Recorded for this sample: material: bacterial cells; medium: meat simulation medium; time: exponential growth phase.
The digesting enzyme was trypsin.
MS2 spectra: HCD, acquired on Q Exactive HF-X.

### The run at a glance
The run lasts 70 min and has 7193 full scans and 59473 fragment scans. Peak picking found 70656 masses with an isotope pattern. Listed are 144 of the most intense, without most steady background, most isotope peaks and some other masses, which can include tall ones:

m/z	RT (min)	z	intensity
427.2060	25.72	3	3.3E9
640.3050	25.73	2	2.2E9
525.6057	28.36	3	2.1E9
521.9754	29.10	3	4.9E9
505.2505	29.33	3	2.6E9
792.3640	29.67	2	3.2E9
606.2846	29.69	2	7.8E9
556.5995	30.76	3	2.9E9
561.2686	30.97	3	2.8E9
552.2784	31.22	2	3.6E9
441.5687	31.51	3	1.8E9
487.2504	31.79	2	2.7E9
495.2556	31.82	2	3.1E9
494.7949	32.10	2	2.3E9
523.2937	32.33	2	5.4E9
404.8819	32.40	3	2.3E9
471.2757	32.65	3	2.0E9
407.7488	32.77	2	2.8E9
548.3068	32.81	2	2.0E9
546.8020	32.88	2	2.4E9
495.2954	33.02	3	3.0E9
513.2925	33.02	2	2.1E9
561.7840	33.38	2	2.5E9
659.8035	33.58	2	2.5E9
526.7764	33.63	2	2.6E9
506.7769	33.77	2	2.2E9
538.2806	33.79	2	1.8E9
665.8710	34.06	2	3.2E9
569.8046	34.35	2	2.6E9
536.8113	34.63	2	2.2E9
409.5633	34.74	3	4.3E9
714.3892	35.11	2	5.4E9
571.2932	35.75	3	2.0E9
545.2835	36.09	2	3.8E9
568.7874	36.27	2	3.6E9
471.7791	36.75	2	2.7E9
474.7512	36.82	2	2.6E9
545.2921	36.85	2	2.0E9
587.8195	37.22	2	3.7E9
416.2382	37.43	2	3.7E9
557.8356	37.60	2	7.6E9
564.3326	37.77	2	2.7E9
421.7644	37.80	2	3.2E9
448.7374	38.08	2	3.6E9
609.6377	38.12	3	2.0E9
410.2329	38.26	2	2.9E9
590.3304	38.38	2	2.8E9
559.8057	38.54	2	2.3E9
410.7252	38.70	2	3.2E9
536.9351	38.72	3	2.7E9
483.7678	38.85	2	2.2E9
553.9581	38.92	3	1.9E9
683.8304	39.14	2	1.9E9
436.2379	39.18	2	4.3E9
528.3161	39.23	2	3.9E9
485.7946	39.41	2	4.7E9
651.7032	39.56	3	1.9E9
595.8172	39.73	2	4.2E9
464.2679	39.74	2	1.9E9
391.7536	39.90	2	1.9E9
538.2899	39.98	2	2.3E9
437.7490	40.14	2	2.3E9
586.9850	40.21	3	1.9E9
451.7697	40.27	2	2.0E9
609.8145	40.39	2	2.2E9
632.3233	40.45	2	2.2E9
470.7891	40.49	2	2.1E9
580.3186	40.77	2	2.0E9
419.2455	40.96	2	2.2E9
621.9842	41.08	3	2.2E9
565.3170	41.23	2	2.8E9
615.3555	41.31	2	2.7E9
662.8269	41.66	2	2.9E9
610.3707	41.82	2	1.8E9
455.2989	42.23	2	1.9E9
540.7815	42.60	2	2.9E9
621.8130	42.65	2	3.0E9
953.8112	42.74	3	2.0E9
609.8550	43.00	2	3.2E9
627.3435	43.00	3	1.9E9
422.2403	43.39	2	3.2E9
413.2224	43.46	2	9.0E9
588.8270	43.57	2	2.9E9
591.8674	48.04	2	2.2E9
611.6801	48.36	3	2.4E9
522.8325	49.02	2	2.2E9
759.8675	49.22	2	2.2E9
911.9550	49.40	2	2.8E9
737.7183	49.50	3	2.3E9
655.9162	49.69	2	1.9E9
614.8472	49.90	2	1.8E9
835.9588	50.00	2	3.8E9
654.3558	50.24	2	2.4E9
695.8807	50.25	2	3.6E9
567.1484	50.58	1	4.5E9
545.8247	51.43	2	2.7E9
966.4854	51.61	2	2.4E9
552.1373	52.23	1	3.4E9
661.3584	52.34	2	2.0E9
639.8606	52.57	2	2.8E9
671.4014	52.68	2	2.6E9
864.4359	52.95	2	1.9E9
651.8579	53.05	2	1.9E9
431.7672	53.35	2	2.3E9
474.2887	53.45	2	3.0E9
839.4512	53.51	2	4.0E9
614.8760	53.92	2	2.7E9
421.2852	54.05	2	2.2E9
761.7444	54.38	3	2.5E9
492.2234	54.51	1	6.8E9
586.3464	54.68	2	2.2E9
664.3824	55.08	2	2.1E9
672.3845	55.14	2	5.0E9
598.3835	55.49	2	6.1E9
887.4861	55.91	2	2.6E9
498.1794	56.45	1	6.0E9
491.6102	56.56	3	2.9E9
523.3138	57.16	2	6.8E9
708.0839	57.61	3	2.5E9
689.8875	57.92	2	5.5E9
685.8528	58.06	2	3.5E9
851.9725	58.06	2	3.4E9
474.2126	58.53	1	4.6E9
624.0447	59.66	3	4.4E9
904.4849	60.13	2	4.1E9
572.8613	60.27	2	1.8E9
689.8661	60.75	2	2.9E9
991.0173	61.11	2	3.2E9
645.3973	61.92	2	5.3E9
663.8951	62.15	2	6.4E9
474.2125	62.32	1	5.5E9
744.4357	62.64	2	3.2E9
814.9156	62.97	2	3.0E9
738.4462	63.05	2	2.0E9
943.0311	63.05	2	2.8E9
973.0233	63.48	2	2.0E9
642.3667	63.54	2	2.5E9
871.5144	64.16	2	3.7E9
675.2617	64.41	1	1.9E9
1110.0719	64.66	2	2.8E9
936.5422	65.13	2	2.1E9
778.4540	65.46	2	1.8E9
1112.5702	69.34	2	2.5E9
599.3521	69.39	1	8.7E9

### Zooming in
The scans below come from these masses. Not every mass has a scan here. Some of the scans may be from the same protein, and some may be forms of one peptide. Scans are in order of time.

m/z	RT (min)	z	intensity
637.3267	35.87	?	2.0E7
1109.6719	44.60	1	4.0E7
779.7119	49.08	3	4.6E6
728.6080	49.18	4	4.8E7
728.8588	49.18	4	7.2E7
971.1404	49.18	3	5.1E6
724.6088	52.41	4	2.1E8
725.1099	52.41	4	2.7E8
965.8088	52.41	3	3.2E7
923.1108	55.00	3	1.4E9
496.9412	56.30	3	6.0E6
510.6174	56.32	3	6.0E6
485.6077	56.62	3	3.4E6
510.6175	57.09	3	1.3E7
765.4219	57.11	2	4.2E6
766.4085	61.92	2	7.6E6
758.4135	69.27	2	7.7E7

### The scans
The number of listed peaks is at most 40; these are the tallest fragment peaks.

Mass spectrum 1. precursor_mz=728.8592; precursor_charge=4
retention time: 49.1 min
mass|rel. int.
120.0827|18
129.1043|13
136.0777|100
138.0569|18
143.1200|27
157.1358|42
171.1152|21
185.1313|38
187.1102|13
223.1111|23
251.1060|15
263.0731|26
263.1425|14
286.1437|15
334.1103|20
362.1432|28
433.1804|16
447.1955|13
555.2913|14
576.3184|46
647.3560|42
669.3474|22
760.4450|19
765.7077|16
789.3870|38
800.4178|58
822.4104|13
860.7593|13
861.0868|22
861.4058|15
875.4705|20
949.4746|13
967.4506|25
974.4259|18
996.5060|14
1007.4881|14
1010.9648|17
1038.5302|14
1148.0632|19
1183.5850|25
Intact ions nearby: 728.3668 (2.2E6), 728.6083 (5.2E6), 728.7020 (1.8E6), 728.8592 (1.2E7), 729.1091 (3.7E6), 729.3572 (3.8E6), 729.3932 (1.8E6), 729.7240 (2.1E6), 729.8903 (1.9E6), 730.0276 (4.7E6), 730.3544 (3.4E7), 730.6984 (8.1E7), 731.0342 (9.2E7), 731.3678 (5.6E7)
Suggested sequence: IAM(+15.99)DVASSEFYDKETGLYDLASEGRK with an M+1 precursor
Reliability: strong, 90%
Marked peaks: immonium F (120.08), y1-18 (129.10), immonium Y (136.08), int VA-28 (143.12), a2 (157.14), int VA (171.12), b2 (185.13), int M(+15.99)D (263.07), int DVA (286.14), int AM(+15.99)D (334.11), int M(+15.99)DV (362.14), int AM(+15.99)DV (433.18), b4 (447.20), y5 (576.32), y6 (647.36), y7 (760.45), y20^3+ (765.71), y21^3+ (789.39), y22^3+ (822.41), y23^3+ (860.76), y23^3+ M+1 (861.09), y8 (875.47), y17^2+ (996.51), y9 (1038.53), y20^2+ (1148.06), y21^2+ (1183.59)

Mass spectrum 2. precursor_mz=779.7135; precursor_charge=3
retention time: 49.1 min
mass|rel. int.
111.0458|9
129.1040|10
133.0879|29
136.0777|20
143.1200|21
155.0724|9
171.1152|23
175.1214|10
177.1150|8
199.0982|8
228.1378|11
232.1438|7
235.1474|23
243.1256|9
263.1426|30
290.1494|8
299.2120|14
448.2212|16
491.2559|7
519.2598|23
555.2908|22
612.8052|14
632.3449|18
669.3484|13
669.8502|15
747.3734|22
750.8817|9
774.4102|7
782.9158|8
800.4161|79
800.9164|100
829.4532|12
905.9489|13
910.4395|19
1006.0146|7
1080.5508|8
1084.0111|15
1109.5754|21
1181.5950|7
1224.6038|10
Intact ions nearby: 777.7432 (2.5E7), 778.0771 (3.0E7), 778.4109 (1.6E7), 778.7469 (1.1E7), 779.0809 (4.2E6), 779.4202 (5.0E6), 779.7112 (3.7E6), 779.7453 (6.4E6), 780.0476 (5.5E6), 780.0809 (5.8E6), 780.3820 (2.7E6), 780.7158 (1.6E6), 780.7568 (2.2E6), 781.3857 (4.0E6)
Suggested sequence: VASSEFYDKETGLYDLASEGR
Reliability: very strong, 99%
Marked peaks: immonium Y (136.08), a2 (143.12), b2 (171.12), y1 (175.12), y2 (232.14), y4 (448.22), y5 (519.26), y6 (632.34), y7 (747.37), y8 (910.44), y10 (1080.55), y19^2+ (1084.01), y11 (1181.60)

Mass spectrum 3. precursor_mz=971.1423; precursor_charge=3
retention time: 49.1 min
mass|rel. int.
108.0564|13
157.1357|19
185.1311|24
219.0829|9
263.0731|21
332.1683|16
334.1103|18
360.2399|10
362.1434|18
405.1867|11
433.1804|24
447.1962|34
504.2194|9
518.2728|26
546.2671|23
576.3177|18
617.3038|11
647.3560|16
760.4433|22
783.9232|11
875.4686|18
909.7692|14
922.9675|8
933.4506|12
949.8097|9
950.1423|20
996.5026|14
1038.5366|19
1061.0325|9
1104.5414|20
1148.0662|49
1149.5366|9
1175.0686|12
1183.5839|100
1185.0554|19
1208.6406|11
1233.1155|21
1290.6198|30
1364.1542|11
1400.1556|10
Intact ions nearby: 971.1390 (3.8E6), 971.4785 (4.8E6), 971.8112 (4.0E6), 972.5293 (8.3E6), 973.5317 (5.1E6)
Suggested sequence: IAM(+15.99)DVASSEFYDKETGLYDLASEGRK
Reliability: very strong, 99%
Marked peaks: a2 (157.14), b2 (185.13), int AM(+15.99) (219.08), int M(+15.99)D (263.07), b3 (332.17), int AM(+15.99)D (334.11), y3 (360.24), int M(+15.99)DV (362.14), int AM(+15.99)DV (433.18), b4 (447.20), a5 (518.27), b5 (546.27), y5 (576.32), b6 (617.30), y6 (647.36), y7 (760.44), y14^2+ (783.92), y8 (875.47), y24^3+ (909.77), y16^2+ (922.97), y25^3+ (933.45), p-64^3+ (949.81), p-64^3+ M+1 (950.14), y17^2+ (996.50), y9 (1038.54), y18^2+ (1061.03), y19^2+ (1104.54), y20^2+ (1148.07), y21-17^2+ (1175.07), y21^2+ (1183.58), y11 (1208.64), y22^2+ (1233.12), y23^2+ (1290.62), y24^2+ (1364.15)

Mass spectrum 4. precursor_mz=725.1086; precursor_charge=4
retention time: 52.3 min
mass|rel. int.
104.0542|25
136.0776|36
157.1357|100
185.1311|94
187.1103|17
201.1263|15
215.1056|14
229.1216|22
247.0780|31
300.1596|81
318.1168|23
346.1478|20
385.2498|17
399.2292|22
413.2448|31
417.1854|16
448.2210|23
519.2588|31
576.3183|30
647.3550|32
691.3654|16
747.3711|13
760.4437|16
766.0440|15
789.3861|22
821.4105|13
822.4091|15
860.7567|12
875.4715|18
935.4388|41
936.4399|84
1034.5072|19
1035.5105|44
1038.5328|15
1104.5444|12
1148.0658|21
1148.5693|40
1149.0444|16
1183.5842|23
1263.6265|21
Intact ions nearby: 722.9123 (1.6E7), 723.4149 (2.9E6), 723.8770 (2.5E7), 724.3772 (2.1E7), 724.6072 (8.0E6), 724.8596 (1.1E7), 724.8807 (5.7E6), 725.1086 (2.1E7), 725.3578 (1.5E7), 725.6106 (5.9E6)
Suggested sequence: IAMDVASSEFYDKETGLYDLASEGRK with an M+2 precursor
Reliability: strong, 90%
Marked peaks: immonium M (104.05), immonium Y (136.08), a2 (157.14), b2 (185.13), int DLA (300.16), int AMD (318.12), int MDV (346.15), int AMDV (417.19), y5 (576.32), y6 (647.36), y7 (760.44), y21^3+ (789.39), y22^3+ (822.41), y23^3+ (860.76), y8 (875.47), y9 (1038.53), y19^2+ (1104.54), y20^2+ (1148.07), y20^2+ M+1 (1148.57), y21^2+ (1183.58)

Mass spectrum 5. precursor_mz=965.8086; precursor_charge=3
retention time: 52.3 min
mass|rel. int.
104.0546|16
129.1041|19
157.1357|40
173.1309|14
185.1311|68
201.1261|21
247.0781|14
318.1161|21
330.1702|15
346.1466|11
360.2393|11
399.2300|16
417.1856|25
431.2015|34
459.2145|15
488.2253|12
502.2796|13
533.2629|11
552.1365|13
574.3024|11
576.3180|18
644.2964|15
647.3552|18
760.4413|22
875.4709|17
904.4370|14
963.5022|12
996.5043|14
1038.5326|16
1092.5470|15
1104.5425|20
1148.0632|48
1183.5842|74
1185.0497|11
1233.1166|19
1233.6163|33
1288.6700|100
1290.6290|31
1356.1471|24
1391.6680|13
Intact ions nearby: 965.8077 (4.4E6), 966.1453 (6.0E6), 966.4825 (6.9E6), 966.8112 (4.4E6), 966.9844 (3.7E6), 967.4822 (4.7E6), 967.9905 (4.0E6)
Compared with scan 3, this peptide measures about 16.00 Da lighter. Shared peaks include scan 3's y8, y9, y17^2+, y19^2+, y20^2+, y21^2+, y22^2+ and y23^2+. Moved by the same mass, divided by the ion's charge: that scan's b4 to 431.20, y24^2+ to 1356.15, y24^3+ to 904.44.
Suggested sequence: IAMDVASSEFYDKETGLYDLASEGRK
Reliability: very strong, 99%
Marked peaks: immonium M (104.05), y1-18 (129.10), a2 (157.14), b2 (185.13), int MD (247.08), int AMD (318.12), int MDV (346.15), y3 (360.24), int AMDV (417.19), b4 (431.20), y5 (576.32), y6 (647.36), y7 (760.44), y8 (875.47), y24^3+ (904.44), y17^2+ (996.50), y9 (1038.53), y19^2+ (1104.54), y20^2+ (1148.06), y21^2+ (1183.58), y22^2+ (1233.12), y22^2+ M+1 (1233.62), y23^2+ (1290.63), y24^2+ (1356.15), y25^2+ (1391.67)
Probably co-isolated: TLDEGQPVEFEIVEGNR (2+, m/z 966.48): b3 (330.17), b4 (459.21), y5 (574.30), b6 (644.30), y8 (963.50), y9 (1092.55), y11 (1288.67)

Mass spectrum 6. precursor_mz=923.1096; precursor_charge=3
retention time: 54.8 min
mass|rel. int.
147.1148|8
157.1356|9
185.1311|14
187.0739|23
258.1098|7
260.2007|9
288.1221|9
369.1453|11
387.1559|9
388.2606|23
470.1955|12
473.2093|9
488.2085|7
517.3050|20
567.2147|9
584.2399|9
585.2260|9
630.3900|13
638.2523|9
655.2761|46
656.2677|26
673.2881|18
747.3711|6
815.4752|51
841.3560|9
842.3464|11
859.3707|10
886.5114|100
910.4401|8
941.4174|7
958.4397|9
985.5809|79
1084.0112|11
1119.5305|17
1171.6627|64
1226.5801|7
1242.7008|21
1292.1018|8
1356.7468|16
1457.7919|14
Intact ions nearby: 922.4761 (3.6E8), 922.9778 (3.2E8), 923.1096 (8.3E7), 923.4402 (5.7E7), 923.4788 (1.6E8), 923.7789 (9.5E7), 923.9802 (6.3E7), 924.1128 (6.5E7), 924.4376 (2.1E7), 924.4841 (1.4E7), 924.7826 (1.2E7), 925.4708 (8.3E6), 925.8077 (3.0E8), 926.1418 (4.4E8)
Against scan 5, the neutral mass is about 128.10 Da lighter. Recurring here: scan 5's b2. Moved by the same mass, divided by the ion's charge: scan 5's y8 to 747.37 (y7 here), y9 to 910.44 (y8 here), y20^2+ to 1084.01 (y19^2+ here), y21^2+ to 1119.53 (y20^2+ here), y23^2+ to 1226.58 (y22^2+ here).
Suggested sequence: IAMDVASSEFYDKETGLYDLASEGR
Reliability: strong, 90%
Marked peaks: a2 (157.14), b2 (185.13), y7 (747.37), y8 (910.44), y19^2+ (1084.01), y20^2+ (1119.53), y22^2+ (1226.58), y23^2+ (1292.10)
Probably co-isolated: EAGETNAWVAGQIEGALK (2+, m/z 922.47): y1 (147.11), b3 (258.11), y2 (260.20), b4 (387.16), y4 (388.26), b5 (488.21), y5 (517.31), y6 (630.39), b7 (673.29), y8 (815.48), b8 (859.37), y9 (886.51), b9 (958.44), y10 (985.58), y11 (1171.66), y12 (1242.70), y13 (1356.75), y14 (1457.79)

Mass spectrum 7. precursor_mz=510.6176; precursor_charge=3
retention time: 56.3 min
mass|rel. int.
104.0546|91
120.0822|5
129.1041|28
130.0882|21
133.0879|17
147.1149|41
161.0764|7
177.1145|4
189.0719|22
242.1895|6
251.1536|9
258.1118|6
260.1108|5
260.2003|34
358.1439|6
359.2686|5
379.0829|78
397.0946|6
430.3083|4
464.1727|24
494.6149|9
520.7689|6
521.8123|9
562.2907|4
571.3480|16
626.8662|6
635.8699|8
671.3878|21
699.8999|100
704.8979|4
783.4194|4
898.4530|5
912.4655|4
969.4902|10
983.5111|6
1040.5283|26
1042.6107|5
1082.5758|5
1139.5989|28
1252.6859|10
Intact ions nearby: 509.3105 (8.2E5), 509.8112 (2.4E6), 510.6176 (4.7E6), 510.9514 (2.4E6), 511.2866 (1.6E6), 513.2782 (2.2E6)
Suggested sequence: MGAEVFH(+57.02)SLAAVLK
Reliability: moderate, 70%
Marked peaks: immonium M (104.05), immonium F (120.08), y1-18 (129.10), y1-17 (130.09), y1 (147.11), a2 (161.08), b2 (189.07), y2-18 (242.19), int GAE (258.11), b3 (260.11), y2 (260.20), y3 (359.27), y4 (430.31), y9^2+ (521.81), y10^2+ (571.35), y11-18^2+ (626.87), y11^2+ (635.87), y12^2+ (671.39), y13^2+ (699.90), y9 (1042.61)

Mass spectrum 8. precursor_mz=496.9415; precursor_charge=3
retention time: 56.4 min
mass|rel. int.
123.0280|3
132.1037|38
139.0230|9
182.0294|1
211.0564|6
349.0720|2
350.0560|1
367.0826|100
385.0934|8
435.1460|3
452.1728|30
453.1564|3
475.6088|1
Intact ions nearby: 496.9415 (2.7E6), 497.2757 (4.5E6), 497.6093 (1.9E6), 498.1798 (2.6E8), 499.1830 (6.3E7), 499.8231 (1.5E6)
Suggested sequence: M(+15.99)GAEVFHSLAAVLK
Reliability: weak, 60%
Marked peaks: -

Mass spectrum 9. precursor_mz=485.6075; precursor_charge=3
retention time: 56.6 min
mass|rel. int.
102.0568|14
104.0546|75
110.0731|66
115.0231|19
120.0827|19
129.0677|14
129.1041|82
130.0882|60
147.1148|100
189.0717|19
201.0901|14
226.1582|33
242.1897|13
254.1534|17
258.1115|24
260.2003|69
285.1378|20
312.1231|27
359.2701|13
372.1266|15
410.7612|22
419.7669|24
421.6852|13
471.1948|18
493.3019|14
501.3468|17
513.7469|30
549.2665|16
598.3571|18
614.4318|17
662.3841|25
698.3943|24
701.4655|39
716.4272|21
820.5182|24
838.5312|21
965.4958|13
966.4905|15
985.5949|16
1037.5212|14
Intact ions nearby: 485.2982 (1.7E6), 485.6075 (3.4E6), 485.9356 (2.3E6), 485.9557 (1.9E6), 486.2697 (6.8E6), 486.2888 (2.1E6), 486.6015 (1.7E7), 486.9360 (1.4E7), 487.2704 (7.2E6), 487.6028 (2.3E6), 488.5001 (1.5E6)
Suggested sequence: MGAE(-18.01)VFHSLAAVLK
Reliability: strong, 85%
Marked peaks: immonium M (104.05), immonium H (110.07), immonium F (120.08), int GA (129.07), y1-18 (129.10), y1-17 (130.09), y1 (147.11), b2 (189.07), y2-18 (242.19), y2 (260.20), int FH (285.14), y3 (359.27), y8-18^2+ (410.76), y8^2+ (419.77), y9^2+ (493.30), y5 (501.35), y11^2+ (598.36), y6 (614.43), y13^2+ (662.38), y7 (701.47), y8-18 (820.52), y8 (838.53), y9 (985.59)

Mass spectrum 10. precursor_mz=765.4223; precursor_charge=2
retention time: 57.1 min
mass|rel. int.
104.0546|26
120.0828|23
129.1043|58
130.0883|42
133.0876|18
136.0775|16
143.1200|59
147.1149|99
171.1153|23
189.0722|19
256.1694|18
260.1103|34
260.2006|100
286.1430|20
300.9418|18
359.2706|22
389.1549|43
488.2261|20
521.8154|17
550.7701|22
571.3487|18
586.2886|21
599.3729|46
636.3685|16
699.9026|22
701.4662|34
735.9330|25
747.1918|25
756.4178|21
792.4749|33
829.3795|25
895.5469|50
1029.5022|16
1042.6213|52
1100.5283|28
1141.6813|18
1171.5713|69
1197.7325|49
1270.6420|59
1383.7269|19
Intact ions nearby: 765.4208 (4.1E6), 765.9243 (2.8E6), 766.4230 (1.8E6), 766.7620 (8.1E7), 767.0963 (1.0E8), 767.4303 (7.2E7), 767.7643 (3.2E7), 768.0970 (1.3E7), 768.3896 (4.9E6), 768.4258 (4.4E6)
Against scan 9, this peptide measures about 75.03 Da heavier. The peaks in common include scan 9's b2, y1, y2, y3 and y7. Shifted by that mass, divided by the ion's charge: that scan's y13^2+ to 699.90.
Suggested sequence: MGAEVFH(+57.02)SLAAVLK
Reliability: strong, 90%
Marked peaks: immonium M (104.05), immonium F (120.08), y1-18 (129.10), y1-17 (130.09), int AV-28 (143.12), y1 (147.11), int AV (171.12), b2 (189.07), int LAA (256.17), b3 (260.11), y2 (260.20), y3 (359.27), b4 (389.15), b5 (488.23), y9^2+ (521.82), b10^2+ (550.77), y10^2+ (571.35), b11^2+ (586.29), y13^2+ (699.90), y7 (701.47), p-18^2+ (756.42), b7 (829.38), y8 (895.55), b9 (1029.50), y9 (1042.62), b10 (1100.53), y10 (1141.68), b11 (1171.57), b12 (1270.64), b13 (1383.73)

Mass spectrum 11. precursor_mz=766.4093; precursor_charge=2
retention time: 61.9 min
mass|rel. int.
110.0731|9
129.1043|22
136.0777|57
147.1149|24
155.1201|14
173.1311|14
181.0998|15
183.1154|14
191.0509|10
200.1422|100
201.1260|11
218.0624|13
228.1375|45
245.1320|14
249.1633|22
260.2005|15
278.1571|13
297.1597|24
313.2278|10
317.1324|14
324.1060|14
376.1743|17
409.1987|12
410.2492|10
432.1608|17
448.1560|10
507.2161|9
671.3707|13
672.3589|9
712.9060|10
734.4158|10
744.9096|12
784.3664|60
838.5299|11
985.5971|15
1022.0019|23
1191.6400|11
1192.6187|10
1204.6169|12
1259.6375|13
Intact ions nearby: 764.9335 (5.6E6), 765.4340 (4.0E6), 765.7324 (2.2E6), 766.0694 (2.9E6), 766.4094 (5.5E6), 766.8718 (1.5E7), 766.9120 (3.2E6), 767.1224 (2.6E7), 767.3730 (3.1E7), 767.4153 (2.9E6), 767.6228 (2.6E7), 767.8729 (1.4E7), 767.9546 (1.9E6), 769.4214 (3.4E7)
Suggested sequence: (+43.01)-M(+15.99)GAEVFHSLAAVLK
Reliability: weak, 40%
Marked peaks: immonium H (110.07), y1-18 (129.10), y1 (147.11), b1 (191.05), y2 (260.20), b4 (448.16), p-64^2+ (734.42), y8 (838.53), y9 (985.60)

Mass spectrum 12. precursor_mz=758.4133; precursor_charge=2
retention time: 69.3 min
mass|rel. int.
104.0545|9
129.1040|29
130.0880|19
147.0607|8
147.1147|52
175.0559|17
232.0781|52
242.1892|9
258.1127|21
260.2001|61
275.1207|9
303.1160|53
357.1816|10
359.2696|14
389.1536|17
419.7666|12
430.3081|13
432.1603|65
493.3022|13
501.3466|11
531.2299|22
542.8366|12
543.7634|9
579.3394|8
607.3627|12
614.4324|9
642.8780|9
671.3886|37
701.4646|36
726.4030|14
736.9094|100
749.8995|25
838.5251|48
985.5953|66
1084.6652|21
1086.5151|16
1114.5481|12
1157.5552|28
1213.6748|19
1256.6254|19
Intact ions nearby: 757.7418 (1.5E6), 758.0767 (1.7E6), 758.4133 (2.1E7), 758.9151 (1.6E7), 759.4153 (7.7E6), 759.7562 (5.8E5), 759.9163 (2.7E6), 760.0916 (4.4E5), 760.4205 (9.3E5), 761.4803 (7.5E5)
Compared with scan 10, this peptide measures about 14.02 Da lighter. The peaks in common include that scan's y1, y2, y3 and y7. Shifted by that mass, divided by the ion's charge: scan 10's b2 to 175.06 (b1 here), b10 to 1086.52, b10^2+ to 543.76, b11 to 1157.56, b12 to 1256.63.
Suggested sequence: (+43.01)-MGAEVFHSLAAVLK
Reliability: strong, 90%
Marked peaks: immonium M (104.05), y1-18 (129.10), y1-17 (130.09), a1 (147.06), y1 (147.11), b1 (175.06), b2 (232.08), y2-18 (242.19), int GAE (258.11), y2 (260.20), a3 (275.12), b3 (303.12), int GAEV (357.18), y3 (359.27), y8^2+ (419.77), y4 (430.31), b4 (432.16), y9^2+ (493.30), y5 (501.35), b5 (531.23), y10^2+ (542.84), b10^2+ (543.76), y11^2+ (607.36), y6 (614.43), y12^2+ (642.88), y13^2+ (671.39), y7 (701.46), p-17^2+ (749.90), y8 (838.53), y9 (985.60), y10 (1084.67), b10 (1086.52), b11 (1157.56), b12 (1256.63)

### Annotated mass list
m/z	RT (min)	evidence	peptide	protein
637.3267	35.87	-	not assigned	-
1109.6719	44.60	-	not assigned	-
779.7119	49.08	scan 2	VASSEFYDKETGLYDLASEGR	eno
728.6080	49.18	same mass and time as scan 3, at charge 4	IAM(+15.99)DVASSEFYDKETGLYDLASEGRK	eno
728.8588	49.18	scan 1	IAM(+15.99)DVASSEFYDKETGLYDLASEGRK with an M+1 precursor	eno
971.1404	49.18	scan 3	IAM(+15.99)DVASSEFYDKETGLYDLASEGRK	eno
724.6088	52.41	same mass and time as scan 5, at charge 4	IAMDVASSEFYDKETGLYDLASEGRK	eno
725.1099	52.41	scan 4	IAMDVASSEFYDKETGLYDLASEGRK with an M+2 precursor	eno
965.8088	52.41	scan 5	IAMDVASSEFYDKETGLYDLASEGRK	eno
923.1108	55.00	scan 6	IAMDVASSEFYDKETGLYDLASEGR	eno
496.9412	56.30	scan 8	M(+15.99)GAEVFHSLAAVLK (uncertain)	eno, if the peptide is right
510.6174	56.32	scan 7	MGAEVFH(+57.02)SLAAVLK (uncertain)	eno, if the peptide is right
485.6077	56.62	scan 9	MGAE(-18.01)VFHSLAAVLK	eno
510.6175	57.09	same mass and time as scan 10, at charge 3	MGAEVFH(+57.02)SLAAVLK	eno
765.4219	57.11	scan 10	MGAEVFH(+57.02)SLAAVLK	eno
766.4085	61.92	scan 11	(+43.01)-M(+15.99)GAEVFHSLAAVLK (only a guess)	eno, if the peptide is right
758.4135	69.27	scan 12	(+43.01)-MGAEVFHSLAAVLK	eno

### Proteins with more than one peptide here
- Scans 1, 2, 3, 4, 5, 6, 9, 10 and 12: 4 peptides of Enolase (eno, A0A2R7ZY60). These scans cover residues 181-194 and 239-264 of its 431 residues. Scans 7, 8 and 11 may belong here too.